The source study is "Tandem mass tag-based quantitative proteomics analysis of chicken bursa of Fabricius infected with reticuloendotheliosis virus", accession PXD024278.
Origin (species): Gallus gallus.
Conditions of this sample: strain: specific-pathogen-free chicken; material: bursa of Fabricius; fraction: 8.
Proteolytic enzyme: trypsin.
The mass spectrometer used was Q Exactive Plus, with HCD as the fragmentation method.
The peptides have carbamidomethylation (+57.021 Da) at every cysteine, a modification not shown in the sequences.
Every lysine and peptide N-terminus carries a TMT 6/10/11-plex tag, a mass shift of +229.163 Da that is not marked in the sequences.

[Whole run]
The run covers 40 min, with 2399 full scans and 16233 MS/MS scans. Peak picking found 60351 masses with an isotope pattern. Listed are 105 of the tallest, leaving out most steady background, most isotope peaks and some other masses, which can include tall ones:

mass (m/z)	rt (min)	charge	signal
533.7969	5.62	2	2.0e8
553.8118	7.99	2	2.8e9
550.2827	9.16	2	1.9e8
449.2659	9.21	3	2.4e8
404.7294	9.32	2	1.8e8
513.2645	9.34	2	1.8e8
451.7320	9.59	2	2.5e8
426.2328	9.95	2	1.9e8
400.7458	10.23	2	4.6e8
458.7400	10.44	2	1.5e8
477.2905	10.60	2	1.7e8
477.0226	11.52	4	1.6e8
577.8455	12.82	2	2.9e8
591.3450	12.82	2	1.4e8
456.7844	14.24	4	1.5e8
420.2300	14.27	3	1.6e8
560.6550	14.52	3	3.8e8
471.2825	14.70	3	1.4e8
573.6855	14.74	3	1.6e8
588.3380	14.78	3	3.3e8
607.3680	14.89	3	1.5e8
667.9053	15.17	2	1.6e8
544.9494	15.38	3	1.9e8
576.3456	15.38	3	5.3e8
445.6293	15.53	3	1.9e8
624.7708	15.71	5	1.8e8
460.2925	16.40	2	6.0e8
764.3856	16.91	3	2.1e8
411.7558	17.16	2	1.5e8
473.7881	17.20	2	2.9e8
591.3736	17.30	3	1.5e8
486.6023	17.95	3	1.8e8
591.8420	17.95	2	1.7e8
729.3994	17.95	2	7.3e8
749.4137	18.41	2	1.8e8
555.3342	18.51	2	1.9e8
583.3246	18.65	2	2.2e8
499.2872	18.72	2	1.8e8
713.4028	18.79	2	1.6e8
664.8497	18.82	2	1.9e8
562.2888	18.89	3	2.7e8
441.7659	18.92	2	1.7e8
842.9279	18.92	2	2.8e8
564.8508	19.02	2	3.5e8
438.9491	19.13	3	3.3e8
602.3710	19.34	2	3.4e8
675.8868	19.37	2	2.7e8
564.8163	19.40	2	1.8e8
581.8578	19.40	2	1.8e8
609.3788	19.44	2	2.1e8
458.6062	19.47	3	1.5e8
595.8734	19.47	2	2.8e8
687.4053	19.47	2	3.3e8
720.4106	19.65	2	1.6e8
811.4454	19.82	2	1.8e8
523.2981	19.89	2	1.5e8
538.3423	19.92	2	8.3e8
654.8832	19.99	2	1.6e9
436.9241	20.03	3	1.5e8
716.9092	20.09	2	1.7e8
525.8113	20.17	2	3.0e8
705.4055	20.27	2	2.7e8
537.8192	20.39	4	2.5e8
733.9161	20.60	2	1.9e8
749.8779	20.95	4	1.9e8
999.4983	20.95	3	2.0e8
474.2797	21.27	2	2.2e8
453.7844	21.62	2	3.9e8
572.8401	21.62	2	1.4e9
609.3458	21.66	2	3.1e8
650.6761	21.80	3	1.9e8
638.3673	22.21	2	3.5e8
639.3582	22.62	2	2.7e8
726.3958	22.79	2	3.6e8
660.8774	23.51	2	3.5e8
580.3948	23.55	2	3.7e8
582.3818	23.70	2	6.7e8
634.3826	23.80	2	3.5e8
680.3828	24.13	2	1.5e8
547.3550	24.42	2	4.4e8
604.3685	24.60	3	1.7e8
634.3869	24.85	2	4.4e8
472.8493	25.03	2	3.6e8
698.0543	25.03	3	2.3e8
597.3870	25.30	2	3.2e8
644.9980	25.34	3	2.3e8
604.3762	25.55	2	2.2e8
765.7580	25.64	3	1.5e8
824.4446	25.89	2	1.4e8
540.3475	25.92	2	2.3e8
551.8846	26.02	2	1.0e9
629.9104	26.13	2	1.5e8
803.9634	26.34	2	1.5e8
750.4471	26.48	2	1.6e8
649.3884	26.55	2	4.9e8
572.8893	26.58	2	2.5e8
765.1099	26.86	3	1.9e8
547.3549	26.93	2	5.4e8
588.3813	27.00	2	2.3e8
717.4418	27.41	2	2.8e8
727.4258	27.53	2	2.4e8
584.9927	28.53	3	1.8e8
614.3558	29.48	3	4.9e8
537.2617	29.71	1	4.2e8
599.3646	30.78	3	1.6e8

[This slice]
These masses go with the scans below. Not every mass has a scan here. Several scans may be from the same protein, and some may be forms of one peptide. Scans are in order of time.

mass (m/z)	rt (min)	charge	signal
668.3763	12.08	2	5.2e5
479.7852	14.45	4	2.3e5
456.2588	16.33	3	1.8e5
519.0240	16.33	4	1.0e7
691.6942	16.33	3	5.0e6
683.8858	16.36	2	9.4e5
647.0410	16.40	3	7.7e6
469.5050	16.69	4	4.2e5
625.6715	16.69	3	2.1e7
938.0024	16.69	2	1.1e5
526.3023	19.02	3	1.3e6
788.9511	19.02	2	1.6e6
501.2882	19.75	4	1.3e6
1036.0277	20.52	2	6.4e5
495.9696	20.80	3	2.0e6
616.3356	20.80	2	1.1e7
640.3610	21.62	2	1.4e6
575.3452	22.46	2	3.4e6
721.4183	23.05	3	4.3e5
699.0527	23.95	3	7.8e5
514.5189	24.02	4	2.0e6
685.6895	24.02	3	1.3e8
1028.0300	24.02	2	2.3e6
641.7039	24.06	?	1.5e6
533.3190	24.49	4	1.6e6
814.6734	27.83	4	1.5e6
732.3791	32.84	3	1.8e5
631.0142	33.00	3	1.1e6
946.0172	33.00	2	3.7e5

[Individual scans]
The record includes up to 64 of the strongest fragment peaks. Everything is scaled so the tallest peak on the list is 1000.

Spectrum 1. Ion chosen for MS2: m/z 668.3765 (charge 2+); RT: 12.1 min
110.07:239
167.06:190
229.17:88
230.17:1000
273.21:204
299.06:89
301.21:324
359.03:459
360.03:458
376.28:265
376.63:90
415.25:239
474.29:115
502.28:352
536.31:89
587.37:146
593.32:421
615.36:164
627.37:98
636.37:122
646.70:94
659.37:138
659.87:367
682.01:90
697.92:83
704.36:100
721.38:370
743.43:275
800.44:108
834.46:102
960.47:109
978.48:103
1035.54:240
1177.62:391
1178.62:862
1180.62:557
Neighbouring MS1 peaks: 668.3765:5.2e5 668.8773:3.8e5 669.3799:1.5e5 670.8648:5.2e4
First choice: ANSIQGCK
P(correct): 99%
Fragment matches:
- 230.17: tag ion
- 273.21: a1
- 301.21: b1
- 376.28: y1
- 415.25: b2
- 474.29: a3
- 502.28: b3
- 536.31: y2
- 587.37: a4
- 593.32: y3
- 615.36: b4
- 659.37: precursor-H2O^2
- 659.87: precursor-NH3^2
- 704.36: y4-NH3
- 721.38: y4
- 743.43: b5
- 800.44: b6
- 834.46: y5
- 960.47: b7
- 1035.54: y7

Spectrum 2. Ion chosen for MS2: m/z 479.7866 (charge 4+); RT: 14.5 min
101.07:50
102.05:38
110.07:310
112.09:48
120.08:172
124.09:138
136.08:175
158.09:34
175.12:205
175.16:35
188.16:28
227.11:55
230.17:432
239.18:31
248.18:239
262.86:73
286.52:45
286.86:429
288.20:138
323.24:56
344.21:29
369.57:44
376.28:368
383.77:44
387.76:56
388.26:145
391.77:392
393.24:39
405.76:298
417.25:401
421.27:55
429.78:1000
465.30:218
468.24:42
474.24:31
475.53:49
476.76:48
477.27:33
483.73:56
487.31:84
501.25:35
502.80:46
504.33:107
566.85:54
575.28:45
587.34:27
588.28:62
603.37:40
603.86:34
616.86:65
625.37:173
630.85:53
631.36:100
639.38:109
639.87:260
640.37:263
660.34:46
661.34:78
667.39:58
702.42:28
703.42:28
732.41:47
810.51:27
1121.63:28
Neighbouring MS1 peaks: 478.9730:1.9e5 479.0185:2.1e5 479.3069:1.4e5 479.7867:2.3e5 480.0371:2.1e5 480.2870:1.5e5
First choice: RKDYIDYQK
P(correct): 35%
Other candidates: another sequence or form (prob. 65%)
Fragment matches:
- 101.07: immonium Q
- 112.09: immonium R-NH3
- 136.08: immonium Y
- 230.17: tag ion
- 286.86: b3^3
- 376.28: y1
- 417.25: b6^3
- 421.27: b3-NH3^2
- 429.78: b3^2
- 475.53: precursor-NH3^4
- 487.31: y2-NH3
- 502.80: b4-NH3^2
- 504.33: y2
- 616.86: b6-NH3^2
- 625.37: b6^2
- 639.38: precursor^3
- 667.39: y3

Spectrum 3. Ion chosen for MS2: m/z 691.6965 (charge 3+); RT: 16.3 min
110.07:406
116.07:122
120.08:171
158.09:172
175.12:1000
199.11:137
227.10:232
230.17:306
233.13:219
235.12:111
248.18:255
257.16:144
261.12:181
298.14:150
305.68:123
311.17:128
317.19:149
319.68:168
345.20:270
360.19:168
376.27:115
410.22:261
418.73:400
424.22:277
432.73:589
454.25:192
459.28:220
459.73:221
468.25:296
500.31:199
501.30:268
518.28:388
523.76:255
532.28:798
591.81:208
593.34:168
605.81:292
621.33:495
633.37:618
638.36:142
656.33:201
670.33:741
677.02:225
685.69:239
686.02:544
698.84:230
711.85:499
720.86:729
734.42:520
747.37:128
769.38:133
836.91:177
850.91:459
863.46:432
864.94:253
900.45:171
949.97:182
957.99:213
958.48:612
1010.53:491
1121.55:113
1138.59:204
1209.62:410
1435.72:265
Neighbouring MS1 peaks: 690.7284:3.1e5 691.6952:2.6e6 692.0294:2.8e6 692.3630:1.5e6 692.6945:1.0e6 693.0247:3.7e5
First choice: DRHPEAQFETPYVVR
P(correct): 99%
Fragment matches:
- 110.07: immonium H
- 120.08: immonium F
- 158.09: y1-NH3
- 175.12: y1
- 199.11: internal TP
- 227.10: internal PE
- 230.17: tag ion
- 233.13: internal PY-CO
- 235.12: internal HP
- 257.16: y2-NH3
- 261.12: internal PY
- 298.14: internal PEA
- 311.17: b3-NH3^2
- 317.19: y5^2
- 319.68: b3^2
- 345.20: b1
- 360.19: internal PYV
- 424.22: b5-NH3^2
- 432.73: b5^2
- 459.73: b6-NH3^2
- 468.25: b6^2
- 501.30: b2
- 523.76: b7-NH3^2
- 532.28: b7^2
- 605.81: b8^2
- 621.33: b3-NH3
- 633.37: y5
- 638.36: b3
- 670.33: b9^2
- 685.69: precursor-H2O^3
- 686.02: precursor-NH3^3
- 711.85: b10-H2O^2
- 720.86: b10^2
- 734.42: y6
- 769.38: b11^2
- 850.91: b12^2
- 863.46: y7
- 864.94: y14^2
- 900.45: b13^2
- 1010.53: y8
- 1121.55: y9-NH3
- 1138.59: y9
- 1209.62: y10
- 1435.72: y12

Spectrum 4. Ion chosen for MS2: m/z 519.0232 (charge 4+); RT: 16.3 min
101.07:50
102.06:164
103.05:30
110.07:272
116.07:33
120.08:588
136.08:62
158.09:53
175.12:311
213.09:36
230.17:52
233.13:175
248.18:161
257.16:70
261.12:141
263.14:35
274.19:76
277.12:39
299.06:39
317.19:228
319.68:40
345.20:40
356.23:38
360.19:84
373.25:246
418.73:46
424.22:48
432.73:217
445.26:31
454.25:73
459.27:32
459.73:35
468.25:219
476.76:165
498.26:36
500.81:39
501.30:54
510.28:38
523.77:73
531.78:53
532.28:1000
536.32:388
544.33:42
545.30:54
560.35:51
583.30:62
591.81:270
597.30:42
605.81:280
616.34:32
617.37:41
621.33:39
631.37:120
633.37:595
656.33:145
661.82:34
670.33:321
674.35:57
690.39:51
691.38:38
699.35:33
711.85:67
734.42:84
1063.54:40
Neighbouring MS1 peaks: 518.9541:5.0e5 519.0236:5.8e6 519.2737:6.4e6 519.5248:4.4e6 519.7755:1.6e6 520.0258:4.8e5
The same neutral mass as scan 3, at another charge and at about the same time. The peaks in common include that scan's b6^2, b7^2, b8^2, b9^2, y1, y5, y5^2 and y6.
First choice: DRHPEAQFETPYVVR
P(correct): 99%
Fragment matches:
- 101.07: immonium Q
- 102.06: immonium E
- 110.07: immonium H
- 120.08: immonium F
- 136.08: immonium Y
- 158.09: y1-NH3
- 175.12: y1
- 230.17: tag ion
- 233.13: internal PY-CO
- 257.16: y2-NH3
- 261.12: internal PY
- 263.14: internal YV
- 274.19: y2
- 277.12: internal FE
- 317.19: y5^2
- 319.68: b3^2
- 345.20: b1
- 356.23: y3-NH3
- 360.19: internal PYV
- 373.25: y3
- 424.22: b5-NH3^2
- 432.73: b5^2
- 459.73: b6-NH3^2
- 468.25: b6^2
- 501.30: b2
- 523.77: b7-NH3^2
- 532.28: b7^2
- 536.32: y4
- 597.30: b8-NH3^2
- 605.81: b8^2
- 616.34: y5-NH3
- 621.33: b3-NH3
- 633.37: y5
- 661.82: b9-NH3^2
- 670.33: b9^2
- 711.85: b10-H2O^2
- 734.42: y6
- 1063.54: b7

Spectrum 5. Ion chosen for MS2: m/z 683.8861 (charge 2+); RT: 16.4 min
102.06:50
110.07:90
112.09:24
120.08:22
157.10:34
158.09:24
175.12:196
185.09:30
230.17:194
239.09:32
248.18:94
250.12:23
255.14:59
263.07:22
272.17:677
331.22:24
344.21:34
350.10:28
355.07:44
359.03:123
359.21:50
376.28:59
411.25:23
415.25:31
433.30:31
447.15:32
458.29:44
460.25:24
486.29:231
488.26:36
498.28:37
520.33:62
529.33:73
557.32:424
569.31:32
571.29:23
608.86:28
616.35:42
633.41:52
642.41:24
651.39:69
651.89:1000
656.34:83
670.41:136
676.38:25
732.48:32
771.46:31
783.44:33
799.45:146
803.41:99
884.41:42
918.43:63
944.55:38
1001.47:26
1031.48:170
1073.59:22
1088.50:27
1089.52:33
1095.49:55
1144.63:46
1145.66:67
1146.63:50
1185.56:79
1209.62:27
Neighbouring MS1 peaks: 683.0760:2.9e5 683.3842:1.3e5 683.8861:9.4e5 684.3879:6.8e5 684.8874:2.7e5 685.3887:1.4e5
First choice: EEM(ox)VLSGK
P(correct): 90%
Fragment matches:
- 102.06: immonium E
- 230.17: tag ion
- 331.22: a1
- 359.21: b1
- 376.28: y1
- 433.30: y2
- 460.25: a2
- 488.26: b2
- 520.33: y3
- 571.29: b3-CH4SO
- 633.41: y4
- 651.89: precursor-CH4SO^2
- 732.48: y5

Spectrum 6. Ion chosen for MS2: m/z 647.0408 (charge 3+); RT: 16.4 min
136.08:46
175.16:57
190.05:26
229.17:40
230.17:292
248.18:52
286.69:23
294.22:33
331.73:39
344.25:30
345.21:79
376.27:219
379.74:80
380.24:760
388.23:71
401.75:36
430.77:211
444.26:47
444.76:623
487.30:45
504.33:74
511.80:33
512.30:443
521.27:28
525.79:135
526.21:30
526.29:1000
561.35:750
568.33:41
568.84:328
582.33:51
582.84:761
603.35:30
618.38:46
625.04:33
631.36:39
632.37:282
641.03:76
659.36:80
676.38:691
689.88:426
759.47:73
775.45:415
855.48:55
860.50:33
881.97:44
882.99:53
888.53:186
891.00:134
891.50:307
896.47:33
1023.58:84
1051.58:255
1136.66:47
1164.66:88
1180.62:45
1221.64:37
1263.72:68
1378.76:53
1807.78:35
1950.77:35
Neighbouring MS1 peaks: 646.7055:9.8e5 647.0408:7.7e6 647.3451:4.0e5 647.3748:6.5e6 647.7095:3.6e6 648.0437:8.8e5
First choice: KGDEYIVN(deam)GQK
P(correct): 99%
Fragment matches:
- 136.08: immonium Y
- 230.17: tag ion
- 294.22: b1^2
- 376.27: y1
- 380.24: b3^2
- 388.23: y5^2
- 444.76: b4^2
- 487.30: y2-NH3
- 504.33: y2
- 526.29: b5^2
- 561.35: y3
- 582.84: b6^2
- 632.37: b7^2
- 641.03: precursor-H2O^3
- 659.36: y4-NH3
- 676.38: y4
- 689.88: b8^2
- 759.47: b3
- 775.45: y5
- 1023.58: a5
- 1051.58: b5
- 1164.66: b6
- 1263.72: b7
- 1378.76: b8

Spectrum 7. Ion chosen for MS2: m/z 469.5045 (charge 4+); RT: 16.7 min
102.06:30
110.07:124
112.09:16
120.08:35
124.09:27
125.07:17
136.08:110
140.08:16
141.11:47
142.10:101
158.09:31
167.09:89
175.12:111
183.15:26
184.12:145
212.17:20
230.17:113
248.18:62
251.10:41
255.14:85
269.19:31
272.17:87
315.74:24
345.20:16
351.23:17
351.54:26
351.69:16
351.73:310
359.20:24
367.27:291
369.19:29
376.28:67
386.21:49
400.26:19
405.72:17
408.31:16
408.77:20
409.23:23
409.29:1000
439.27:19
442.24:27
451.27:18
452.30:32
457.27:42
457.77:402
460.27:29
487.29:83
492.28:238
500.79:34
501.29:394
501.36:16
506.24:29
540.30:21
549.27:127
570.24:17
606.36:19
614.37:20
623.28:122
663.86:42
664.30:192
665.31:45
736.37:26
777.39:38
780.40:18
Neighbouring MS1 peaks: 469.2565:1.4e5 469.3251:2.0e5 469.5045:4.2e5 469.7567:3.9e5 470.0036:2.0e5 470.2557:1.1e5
First choice: KDPDSPLDYNPR
P(correct): 99%
Fragment matches:
- 112.09: immonium R-NH3
- 136.08: immonium Y
- 158.09: y1-NH3
- 175.12: y1
- 230.17: tag ion
- 255.14: y2-NH3
- 272.17: y2
- 351.73: b2^2
- 369.19: y3-NH3
- 386.21: y3
- 400.26: b3^2
- 457.77: b4^2
- 492.28: b5-H2O^2
- 501.29: b5^2
- 549.27: y4
- 606.36: b7^2
- 663.86: b8^2
- 664.30: y5
- 777.39: y6

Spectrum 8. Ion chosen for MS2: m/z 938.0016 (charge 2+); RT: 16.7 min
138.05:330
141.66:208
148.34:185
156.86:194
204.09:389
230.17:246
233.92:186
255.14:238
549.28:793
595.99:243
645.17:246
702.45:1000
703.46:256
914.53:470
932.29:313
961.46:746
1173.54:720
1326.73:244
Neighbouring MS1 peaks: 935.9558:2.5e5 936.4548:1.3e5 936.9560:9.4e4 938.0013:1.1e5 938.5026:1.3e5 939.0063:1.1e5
First choice: KDPDSPLDYNPR
P(correct): 90%
Fragment matches:
- 230.17: tag ion
- 255.14: y2-NH3
- 549.28: y4
- 702.45: b2
- 914.53: b4
- 961.46: y8
- 1173.54: y10
- 1326.73: b8

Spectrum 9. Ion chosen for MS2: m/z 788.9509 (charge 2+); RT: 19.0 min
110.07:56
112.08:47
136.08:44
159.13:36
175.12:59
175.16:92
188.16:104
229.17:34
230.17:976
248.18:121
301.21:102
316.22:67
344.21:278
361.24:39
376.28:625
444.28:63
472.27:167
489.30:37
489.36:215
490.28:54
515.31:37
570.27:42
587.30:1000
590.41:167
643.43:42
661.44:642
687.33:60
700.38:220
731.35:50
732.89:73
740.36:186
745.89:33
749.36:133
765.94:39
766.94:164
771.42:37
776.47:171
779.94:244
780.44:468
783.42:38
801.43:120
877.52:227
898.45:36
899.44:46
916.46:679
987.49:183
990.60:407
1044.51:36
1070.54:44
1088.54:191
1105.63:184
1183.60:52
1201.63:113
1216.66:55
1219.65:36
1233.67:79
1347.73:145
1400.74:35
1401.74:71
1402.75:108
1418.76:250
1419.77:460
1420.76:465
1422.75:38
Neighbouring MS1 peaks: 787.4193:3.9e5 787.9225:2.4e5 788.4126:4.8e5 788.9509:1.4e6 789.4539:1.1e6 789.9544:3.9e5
First choice: NQDLTDATLK
P(correct): 99%
Fragment matches:
- 230.17: tag ion
- 316.22: a1
- 344.21: b1
- 376.28: y1
- 444.28: a2
- 472.27: b2
- 489.36: y2
- 570.27: b3-NH3
- 587.30: b3
- 590.41: y3
- 643.43: y4-H2O
- 661.44: y4
- 700.38: b4
- 776.47: y5
- 779.94: precursor-H2O^2
- 780.44: precursor-NH3^2
- 783.42: b5-H2O
- 801.43: b5
- 877.52: y6
- 898.45: b6-H2O
- 899.44: b6-NH3
- 916.46: b6
- 987.49: b7
- 990.60: y7
- 1070.54: b8-H2O
- 1088.54: b8
- 1105.63: y8
- 1183.60: b9-H2O
- 1201.63: b9
- 1216.66: y9-NH3

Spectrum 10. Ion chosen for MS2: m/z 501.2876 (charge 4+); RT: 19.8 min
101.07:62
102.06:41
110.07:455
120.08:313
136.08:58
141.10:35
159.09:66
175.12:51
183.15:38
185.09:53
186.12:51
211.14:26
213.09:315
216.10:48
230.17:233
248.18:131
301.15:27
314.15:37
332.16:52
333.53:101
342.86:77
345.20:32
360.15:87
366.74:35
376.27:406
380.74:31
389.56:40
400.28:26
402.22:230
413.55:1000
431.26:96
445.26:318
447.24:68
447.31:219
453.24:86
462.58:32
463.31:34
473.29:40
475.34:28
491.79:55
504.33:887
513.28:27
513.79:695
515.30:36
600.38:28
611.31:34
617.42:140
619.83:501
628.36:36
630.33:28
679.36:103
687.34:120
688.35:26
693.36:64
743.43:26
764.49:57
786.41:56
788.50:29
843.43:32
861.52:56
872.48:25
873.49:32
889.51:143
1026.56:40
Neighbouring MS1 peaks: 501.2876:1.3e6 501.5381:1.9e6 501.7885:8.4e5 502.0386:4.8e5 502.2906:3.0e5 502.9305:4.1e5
First choice: RFVQEHPDFLGAK
P(correct): 99%
Fragment matches:
- 101.07: immonium Q
- 102.06: immonium E
- 110.07: immonium H
- 120.08: immonium F
- 185.09: internal PD-CO
- 213.09: internal PD
- 230.17: tag ion
- 342.86: b6^3
- 360.15: internal PDF
- 376.27: y1
- 380.74: b4^2
- 413.55: b8^3
- 445.26: b5^2
- 447.31: y2
- 462.58: b9^3
- 504.33: y3
- 513.79: b6^2
- 611.31: b8-NH3^2
- 617.42: y4
- 619.83: b8^2
- 693.36: b9^2
- 743.43: b4-NH3
- 764.49: y5
- 861.52: a5
- 872.48: b5-NH3
- 889.51: b5
- 1026.56: b6

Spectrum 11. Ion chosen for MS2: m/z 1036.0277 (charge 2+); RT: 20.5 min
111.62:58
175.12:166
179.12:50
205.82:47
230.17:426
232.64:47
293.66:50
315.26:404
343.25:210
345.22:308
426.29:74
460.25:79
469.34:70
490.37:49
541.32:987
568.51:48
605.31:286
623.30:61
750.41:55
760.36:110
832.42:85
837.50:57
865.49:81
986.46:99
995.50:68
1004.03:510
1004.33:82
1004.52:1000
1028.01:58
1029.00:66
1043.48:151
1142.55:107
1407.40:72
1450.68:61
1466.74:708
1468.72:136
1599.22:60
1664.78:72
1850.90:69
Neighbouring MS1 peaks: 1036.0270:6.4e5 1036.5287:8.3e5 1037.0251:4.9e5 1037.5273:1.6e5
First choice: IM(ox)DPNIVGPEHYDVAR
P(correct): 99%
Fragment matches:
- 175.12: y1
- 230.17: tag ion
- 315.26: a1
- 343.25: b1
- 345.22: y3
- 426.29: b2-CH4SO
- 460.25: y4
- 541.32: b3-CH4SO
- 605.31: b3
- 623.30: y5
- 760.36: y6
- 865.49: b6-CH4SO
- 986.46: y8
- 1043.48: y9
- 1142.55: y10
- 1466.74: y13
- 1664.78: y15-CH4SO

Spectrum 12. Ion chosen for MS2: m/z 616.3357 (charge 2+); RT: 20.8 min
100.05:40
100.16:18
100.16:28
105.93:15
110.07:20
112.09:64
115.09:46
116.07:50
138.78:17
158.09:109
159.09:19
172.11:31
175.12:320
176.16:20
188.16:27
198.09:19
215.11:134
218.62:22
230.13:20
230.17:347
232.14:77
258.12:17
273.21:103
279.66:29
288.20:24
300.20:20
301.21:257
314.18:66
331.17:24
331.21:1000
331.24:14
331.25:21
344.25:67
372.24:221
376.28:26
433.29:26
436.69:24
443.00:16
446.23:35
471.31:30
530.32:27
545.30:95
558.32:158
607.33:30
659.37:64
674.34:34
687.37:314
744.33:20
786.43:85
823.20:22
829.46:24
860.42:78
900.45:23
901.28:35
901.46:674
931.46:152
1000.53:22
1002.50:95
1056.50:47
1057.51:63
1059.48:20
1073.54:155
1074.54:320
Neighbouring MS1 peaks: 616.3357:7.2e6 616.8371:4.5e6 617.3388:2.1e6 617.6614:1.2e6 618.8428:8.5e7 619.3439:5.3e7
First choice: AAWEVDVGR
P(correct): 99%
Fragment matches:
- 112.09: immonium R-NH3
- 158.09: y1-NH3
- 159.09: immonium W
- 175.12: y1
- 215.11: y2-NH3
- 230.13: internal AW-CO
- 230.17: tag ion
- 232.14: y2
- 258.12: internal AW
- 273.21: a1
- 301.21: b1
- 314.18: y3-NH3
- 331.21: y3
- 344.25: a2
- 372.24: b2
- 446.23: y4
- 530.32: a3
- 545.30: y5
- 558.32: b3
- 607.33: precursor-H2O^2
- 659.37: a4
- 674.34: y6
- 687.37: b4
- 786.43: b5
- 860.42: y7
- 901.46: b6
- 931.46: y8
- 1000.53: b7

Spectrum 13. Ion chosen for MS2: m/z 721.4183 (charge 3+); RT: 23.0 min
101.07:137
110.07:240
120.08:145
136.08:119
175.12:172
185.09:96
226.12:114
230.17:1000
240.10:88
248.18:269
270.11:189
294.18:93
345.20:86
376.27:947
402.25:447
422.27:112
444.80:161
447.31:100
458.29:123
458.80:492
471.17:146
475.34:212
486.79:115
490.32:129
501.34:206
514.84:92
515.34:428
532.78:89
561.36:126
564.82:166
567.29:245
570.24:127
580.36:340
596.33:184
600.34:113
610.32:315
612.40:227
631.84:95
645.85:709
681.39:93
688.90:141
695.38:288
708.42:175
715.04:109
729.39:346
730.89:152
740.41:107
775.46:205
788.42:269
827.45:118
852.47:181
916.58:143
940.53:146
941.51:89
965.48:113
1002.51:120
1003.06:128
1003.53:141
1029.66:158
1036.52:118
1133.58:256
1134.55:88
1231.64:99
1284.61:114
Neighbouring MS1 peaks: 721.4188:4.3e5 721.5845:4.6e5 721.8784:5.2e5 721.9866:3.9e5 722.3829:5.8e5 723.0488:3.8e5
First choice: KSELLPAGW(diox)EANK
P(correct): 85%
Other candidates: another sequence or form (prob. 15%)
Fragment matches:
- 226.12: internal PAG
- 230.17: tag ion
- 376.27: y1
- 402.25: b3^2
- 458.80: b4^2
- 490.32: y2
- 515.34: b5^2
- 561.36: y3
- 567.29: y8^2
- 788.42: y12^2
- 916.58: b4
- 965.48: y6
- 1029.66: b5
- 1036.52: y7
- 1133.58: y8

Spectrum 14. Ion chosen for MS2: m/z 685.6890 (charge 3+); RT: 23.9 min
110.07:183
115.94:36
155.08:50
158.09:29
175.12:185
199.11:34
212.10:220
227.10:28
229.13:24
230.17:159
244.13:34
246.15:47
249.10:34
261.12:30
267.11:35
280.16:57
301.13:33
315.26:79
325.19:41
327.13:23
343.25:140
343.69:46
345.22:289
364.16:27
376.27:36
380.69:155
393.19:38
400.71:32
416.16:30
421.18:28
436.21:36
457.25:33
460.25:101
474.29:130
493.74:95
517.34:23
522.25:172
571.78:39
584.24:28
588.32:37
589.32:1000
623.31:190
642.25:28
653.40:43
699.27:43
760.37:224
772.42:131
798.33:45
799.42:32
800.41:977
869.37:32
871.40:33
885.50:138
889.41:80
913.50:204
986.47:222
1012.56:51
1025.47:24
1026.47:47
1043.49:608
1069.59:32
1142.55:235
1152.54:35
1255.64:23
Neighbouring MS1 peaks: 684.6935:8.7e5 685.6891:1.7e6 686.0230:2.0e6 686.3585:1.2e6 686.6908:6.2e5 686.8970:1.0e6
Relative to scan 11, the neutral mass is about 16.00 Da lighter. Shared peaks include that scan's y1, y3, y4, y5, y6, y8, y9 and y10. Shifted by that mass: scan 11's b3 to 589.32.
First choice: IMDPNIVGPEHYDVAR
P(correct): 99%
Fragment matches:
- 110.07: immonium H
- 155.08: internal GP
- 158.09: y1-NH3
- 175.12: y1
- 199.11: internal PE-CO
- 212.10: internal PN
- 227.10: internal PE
- 229.13: y2-NH3
- 230.17: tag ion
- 246.15: y2
- 249.10: internal EH-H2O
- 267.11: internal EH
- 301.13: internal HY
- 315.26: a1
- 325.19: internal PNI
- 327.13: internal DPN
- 343.25: b1
- 345.22: y3
- 364.16: internal PEH
- 380.69: y6^2
- 416.16: internal HYD
- 421.18: internal GPEH
- 436.21: y7-H2O^2
- 460.25: y4
- 474.29: b2
- 493.74: y8^2
- 522.25: y9^2
- 571.78: y10^2
- 589.32: b3
- 623.31: y5
- 642.25: internal PEHYD
- 760.37: y6
- 772.42: a5
- 800.41: b5
- 871.40: y7-H2O
- 885.50: a6
- 889.41: y7
- 913.50: b6
- 986.47: y8
- 1012.56: b7
- 1025.47: y9-H2O
- 1026.47: y9-NH3
- 1043.49: y9
- 1069.59: b8
- 1142.55: y10
- 1255.64: y11

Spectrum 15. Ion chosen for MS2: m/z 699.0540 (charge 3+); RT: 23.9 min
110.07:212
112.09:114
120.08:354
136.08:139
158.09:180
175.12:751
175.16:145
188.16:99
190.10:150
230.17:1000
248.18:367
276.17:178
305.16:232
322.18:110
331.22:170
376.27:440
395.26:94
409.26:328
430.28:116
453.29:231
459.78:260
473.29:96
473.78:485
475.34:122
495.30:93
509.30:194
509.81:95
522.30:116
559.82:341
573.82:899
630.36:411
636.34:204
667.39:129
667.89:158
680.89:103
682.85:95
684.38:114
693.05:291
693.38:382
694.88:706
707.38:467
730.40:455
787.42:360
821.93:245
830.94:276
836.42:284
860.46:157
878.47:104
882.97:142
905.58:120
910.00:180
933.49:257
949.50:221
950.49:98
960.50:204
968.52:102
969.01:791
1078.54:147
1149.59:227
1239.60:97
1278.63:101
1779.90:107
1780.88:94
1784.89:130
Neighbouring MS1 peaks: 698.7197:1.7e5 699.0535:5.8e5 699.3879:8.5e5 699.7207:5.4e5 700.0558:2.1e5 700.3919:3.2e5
First choice: TKEEAELEANSLFR
P(correct): 99%
Fragment matches:
- 112.09: immonium R-NH3
- 120.08: immonium F
- 158.09: y1-NH3
- 175.12: y1
- 230.17: tag ion
- 305.16: y2-NH3
- 322.18: y2
- 331.22: b1
- 409.26: b3^2
- 473.78: b4^2
- 509.30: b5^2
- 522.30: y4
- 573.82: b6^2
- 630.36: b7^2
- 636.34: y5
- 693.05: precursor-H2O^3
- 693.38: precursor-NH3^3
- 694.88: b8^2
- 707.38: y6
- 730.40: b9^2
- 787.42: b10^2
- 821.93: b11-H2O^2
- 830.94: b11^2
- 836.42: y7
- 878.47: b12-H2O^2
- 882.97: y13^2
- 949.50: y8
- 1078.54: y9
- 1149.59: y10
- 1278.63: y11

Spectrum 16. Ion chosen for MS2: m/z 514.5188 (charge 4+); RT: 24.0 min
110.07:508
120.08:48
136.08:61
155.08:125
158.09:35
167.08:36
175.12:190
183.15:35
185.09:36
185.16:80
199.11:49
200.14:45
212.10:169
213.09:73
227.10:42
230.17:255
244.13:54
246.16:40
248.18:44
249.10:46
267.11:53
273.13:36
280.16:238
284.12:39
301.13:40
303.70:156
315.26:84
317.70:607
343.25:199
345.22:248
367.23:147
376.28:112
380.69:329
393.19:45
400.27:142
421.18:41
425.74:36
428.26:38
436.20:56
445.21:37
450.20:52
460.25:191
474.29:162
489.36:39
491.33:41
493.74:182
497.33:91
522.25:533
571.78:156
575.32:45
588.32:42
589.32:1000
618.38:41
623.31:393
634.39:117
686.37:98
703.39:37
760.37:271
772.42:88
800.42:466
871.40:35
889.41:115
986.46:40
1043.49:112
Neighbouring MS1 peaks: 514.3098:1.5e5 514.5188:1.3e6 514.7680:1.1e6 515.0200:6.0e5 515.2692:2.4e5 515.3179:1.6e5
The same neutral mass as scan 14, in a different charge state and at about the same time. Shared peaks include scan 14's y6, y6^2, y7, y8, y8^2, y9, y9^2 and y10^2.
First choice: IMDPNIVGPEHYDVAR
P(correct): 99%
Fragment matches:
- 110.07: immonium H
- 136.08: immonium Y
- 155.08: internal GP
- 158.09: y1-NH3
- 175.12: y1
- 185.09: internal DP-CO
- 199.11: internal PE-CO
- 212.10: internal PN
- 213.09: internal DP
- 227.10: internal PE
- 230.17: tag ion
- 246.16: y2
- 249.10: internal EH-H2O
- 267.11: internal EH
- 273.13: internal HY-CO
- 284.12: internal GPE
- 301.13: internal HY
- 315.26: a1
- 343.25: b1
- 345.22: y3
- 367.23: internal IVGP
- 380.69: y6^2
- 421.18: internal GPEH
- 436.20: y7-H2O^2
- 445.21: y7^2
- 460.25: y4
- 474.29: b2
- 493.74: y8^2
- 522.25: y9^2
- 571.78: y10^2
- 589.32: b3
- 623.31: y5
- 686.37: b4
- 760.37: y6
- 772.42: a5
- 800.42: b5
- 871.40: y7-H2O
- 889.41: y7
- 986.46: y8
- 1043.49: y9

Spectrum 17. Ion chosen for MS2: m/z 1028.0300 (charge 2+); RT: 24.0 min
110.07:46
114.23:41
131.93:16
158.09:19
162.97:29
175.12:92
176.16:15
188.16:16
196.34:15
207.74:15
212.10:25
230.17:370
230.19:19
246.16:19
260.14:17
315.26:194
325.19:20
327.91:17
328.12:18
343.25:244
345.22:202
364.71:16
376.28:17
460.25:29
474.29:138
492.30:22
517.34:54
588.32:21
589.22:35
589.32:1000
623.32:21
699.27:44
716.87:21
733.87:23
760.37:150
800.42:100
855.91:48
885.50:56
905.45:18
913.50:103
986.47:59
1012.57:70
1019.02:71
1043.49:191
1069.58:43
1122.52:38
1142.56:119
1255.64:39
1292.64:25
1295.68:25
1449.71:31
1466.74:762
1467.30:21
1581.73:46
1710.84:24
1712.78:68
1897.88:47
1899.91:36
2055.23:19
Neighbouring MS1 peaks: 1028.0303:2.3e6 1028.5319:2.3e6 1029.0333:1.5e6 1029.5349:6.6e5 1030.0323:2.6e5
Same neutral mass as scan 14, in a different charge state and at about the same time. Shared peaks include that scan's y3, y4, y5, y6, y8, y9, y10 and y11.
First choice: IMDPNIVGPEHYDVAR
P(correct): 99%
Fragment matches:
- 110.07: immonium H
- 158.09: y1-NH3
- 175.12: y1
- 212.10: internal PN
- 230.17: tag ion
- 246.16: y2
- 315.26: a1
- 325.19: internal PNI
- 343.25: b1
- 345.22: y3
- 460.25: y4
- 474.29: b2
- 589.32: b3
- 623.32: y5
- 716.87: b11^2
- 733.87: y13^2
- 760.37: y6
- 800.42: b5
- 855.91: b13^2
- 885.50: a6
- 905.45: b14^2
- 913.50: b6
- 986.47: y8
- 1012.57: b7
- 1019.02: precursor-H2O^2
- 1043.49: y9
- 1069.58: b8
- 1142.56: y10
- 1255.64: y11
- 1295.68: b10
- 1449.71: y13-NH3
- 1466.74: y13
- 1710.84: b13

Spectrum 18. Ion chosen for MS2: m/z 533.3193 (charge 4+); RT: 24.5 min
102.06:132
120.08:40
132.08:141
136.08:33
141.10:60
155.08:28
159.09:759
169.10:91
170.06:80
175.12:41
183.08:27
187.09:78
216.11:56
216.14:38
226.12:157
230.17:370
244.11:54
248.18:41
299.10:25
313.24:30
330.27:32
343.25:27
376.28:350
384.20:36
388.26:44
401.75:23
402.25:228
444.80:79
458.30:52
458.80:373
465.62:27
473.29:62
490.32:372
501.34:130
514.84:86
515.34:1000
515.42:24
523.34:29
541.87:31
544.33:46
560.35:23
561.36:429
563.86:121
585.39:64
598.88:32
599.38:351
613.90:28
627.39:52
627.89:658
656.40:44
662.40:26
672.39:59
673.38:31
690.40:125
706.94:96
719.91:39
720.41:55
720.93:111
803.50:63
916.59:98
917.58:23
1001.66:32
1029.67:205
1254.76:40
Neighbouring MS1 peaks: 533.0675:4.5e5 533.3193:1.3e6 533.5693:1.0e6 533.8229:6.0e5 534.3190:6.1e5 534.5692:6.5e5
Against scan 13, the neutral mass is about 31.98 Da lighter. The peaks in common include scan 13's b3^2, b4, b4^2, b5, b5^2, y1, y2 and y3.
First choice: KSELLPAGWEANK
P(correct): 99%
Fragment matches:
- 102.06: immonium E
- 141.10: internal PA-CO
- 159.09: immonium W
- 169.10: internal PA
- 216.11: internal GW-CO
- 226.12: internal PAG
- 230.17: tag ion
- 244.11: internal GW
- 376.28: y1
- 402.25: b3^2
- 458.80: b4^2
- 473.29: y2-NH3
- 490.32: y2
- 515.34: b5^2
- 544.33: y3-NH3
- 561.36: y3
- 563.86: b6^2
- 599.38: b7^2
- 627.89: b8^2
- 672.39: y4-H2O
- 673.38: y4-NH3
- 690.40: y4
- 720.93: b9^2
- 803.50: b3
- 916.59: b4
- 1029.67: b5

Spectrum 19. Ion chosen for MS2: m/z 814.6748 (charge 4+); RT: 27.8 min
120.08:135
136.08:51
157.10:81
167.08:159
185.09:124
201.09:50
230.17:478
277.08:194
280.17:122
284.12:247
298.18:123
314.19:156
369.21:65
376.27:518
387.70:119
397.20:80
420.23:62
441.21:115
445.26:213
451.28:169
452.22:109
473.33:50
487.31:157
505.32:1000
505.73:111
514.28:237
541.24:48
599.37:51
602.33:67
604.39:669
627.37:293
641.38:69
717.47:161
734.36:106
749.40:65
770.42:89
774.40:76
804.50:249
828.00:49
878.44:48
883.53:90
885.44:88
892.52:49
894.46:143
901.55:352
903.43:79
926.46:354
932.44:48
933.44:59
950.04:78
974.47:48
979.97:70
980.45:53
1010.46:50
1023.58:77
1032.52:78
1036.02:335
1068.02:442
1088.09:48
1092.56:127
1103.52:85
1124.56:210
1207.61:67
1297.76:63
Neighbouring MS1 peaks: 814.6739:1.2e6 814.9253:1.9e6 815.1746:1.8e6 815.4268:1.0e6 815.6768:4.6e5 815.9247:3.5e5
First choice: no peptide assigned

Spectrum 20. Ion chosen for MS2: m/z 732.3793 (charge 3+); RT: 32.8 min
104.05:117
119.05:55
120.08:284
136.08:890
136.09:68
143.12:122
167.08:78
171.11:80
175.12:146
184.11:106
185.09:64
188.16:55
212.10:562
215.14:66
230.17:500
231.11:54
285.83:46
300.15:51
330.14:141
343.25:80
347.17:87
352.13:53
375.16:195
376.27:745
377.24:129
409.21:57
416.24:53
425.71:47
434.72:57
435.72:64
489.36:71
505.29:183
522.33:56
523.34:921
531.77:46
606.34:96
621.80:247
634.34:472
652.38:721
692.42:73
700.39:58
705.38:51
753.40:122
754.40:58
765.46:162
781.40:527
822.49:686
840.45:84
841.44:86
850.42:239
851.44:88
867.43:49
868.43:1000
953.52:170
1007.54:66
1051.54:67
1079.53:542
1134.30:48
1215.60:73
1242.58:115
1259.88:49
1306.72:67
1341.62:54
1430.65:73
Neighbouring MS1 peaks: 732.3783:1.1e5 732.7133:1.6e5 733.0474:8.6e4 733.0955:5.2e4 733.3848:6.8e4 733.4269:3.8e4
First choice: FQEFSPNYMGLEFK
P(correct): 99%
Fragment matches:
- 104.05: immonium M
- 120.08: immonium F
- 136.08: immonium Y
- 143.12: internal GL-CO
- 167.08: internal SP-H2O
- 171.11: internal GL
- 184.11: internal PN-CO
- 185.09: internal SP
- 212.10: internal PN
- 230.17: tag ion
- 300.15: internal GLE
- 352.13: internal YMG
- 375.16: internal PNY
- 376.27: y1
- 377.24: b1
- 505.29: b2
- 523.34: y2
- 606.34: a3
- 634.34: b3
- 652.38: y3
- 753.40: a4
- 765.46: y4
- 781.40: b4
- 822.49: y5
- 850.42: b5-H2O
- 868.43: b5
- 953.52: y6
- 1051.54: a7
- 1079.53: b7
- 1242.58: b8
- 1430.65: b10

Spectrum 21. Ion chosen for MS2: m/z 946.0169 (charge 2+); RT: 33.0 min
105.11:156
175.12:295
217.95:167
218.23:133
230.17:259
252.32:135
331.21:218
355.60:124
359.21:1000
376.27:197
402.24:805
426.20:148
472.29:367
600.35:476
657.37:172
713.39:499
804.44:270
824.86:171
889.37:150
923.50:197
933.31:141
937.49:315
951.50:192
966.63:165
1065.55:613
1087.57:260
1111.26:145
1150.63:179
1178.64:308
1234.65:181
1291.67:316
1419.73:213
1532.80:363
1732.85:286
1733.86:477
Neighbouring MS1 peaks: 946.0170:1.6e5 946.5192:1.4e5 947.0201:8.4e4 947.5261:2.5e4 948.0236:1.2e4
First choice: EIQGFFNIPVDNLR
P(correct): 99%
Fragment matches:
- 175.12: y1
- 230.17: tag ion
- 331.21: a1
- 359.21: b1
- 402.24: y3
- 426.20: internal PVDN
- 472.29: b2
- 600.35: b3
- 657.37: b4
- 713.39: y6
- 804.44: b5
- 923.50: y8-NH3
- 937.49: precursor-NH3^2
- 951.50: b6
- 1065.55: b7
- 1087.57: y9
- 1150.63: a8
- 1178.64: b8
- 1234.65: y10
- 1291.67: y11
- 1419.73: y12
- 1532.80: y13

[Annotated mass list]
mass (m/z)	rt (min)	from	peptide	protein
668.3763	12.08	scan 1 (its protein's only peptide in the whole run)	ANSIQGCK	CCDC25 (rests on one peptide)
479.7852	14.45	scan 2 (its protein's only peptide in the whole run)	RKDYIDYQK (only a guess)	ZNF451, if the peptide is right (rests on one peptide)
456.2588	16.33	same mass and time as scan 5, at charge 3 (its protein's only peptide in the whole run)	EEM(ox)VLSGK	ACTR6 (rests on one peptide)
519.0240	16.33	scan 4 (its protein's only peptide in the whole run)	DRHPEAQFETPYVVR	PRMT5 (rests on one peptide)
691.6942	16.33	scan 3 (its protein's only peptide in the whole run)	DRHPEAQFETPYVVR	PRMT5 (rests on one peptide)
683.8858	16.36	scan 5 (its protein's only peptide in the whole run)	EEM(ox)VLSGK	ACTR6 (rests on one peptide)
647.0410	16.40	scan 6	KGDEYIVN(deam)GQK	Medium-chain specific acyl-CoA dehydrogenase, mitochondrial (A0A8V0X6C0)
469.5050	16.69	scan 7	KDPDSPLDYNPR	PSMF1
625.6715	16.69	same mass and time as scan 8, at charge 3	KDPDSPLDYNPR	PSMF1
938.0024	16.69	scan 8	KDPDSPLDYNPR	PSMF1
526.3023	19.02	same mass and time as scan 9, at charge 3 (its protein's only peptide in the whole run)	NQDLTDATLK	NDUFV3 (rests on one peptide)
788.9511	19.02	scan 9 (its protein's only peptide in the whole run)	NQDLTDATLK	NDUFV3 (rests on one peptide)
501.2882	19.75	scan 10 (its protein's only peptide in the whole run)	RFVQEHPDFLGAK	CECR1 (rests on one peptide)
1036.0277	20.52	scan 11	IM(ox)DPNIVGPEHYDVAR	ATP5F1B
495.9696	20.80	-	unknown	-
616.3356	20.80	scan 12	AAWEVDVGR	Medium-chain specific acyl-CoA dehydrogenase, mitochondrial (A0A8V0X6C0)
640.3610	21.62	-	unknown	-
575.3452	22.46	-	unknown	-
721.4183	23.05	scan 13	KSELLPAGW(diox)EANK	PSMF1
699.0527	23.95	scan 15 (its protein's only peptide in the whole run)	TKEEAELEANSLFR	CMPK2 (rests on one peptide)
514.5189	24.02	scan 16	IMDPNIVGPEHYDVAR	ATP5F1B
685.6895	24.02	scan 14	IMDPNIVGPEHYDVAR	ATP5F1B
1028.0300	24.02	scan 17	IMDPNIVGPEHYDVAR	ATP5F1B
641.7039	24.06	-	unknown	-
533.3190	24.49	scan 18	KSELLPAGWEANK	PSMF1
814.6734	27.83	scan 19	unknown	-
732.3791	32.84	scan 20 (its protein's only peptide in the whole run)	FQEFSPNYMGLEFK	EFNB1 (rests on one peptide)
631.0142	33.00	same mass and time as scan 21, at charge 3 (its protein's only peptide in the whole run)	EIQGFFNIPVDNLR	PRPSAP2 (rests on one peptide)
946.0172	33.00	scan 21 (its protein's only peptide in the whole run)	EIQGFFNIPVDNLR	PRPSAP2 (rests on one peptide)

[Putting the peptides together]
- Scans 6 and 12: 2 peptides of Medium-chain specific acyl-CoA dehydrogenase, mitochondrial (LOC121108947, A0A8V0X6C0). These scans cover residues 124-134 and 284-292 of its 359 residues.
- Scans 7, 8, 13 and 18: 2 peptides of Proteasome inhibitor PI31 subunit (PSMF1, Q5ZJL3). These scans cover residues 50-62 and 158-169 of its 271 residues.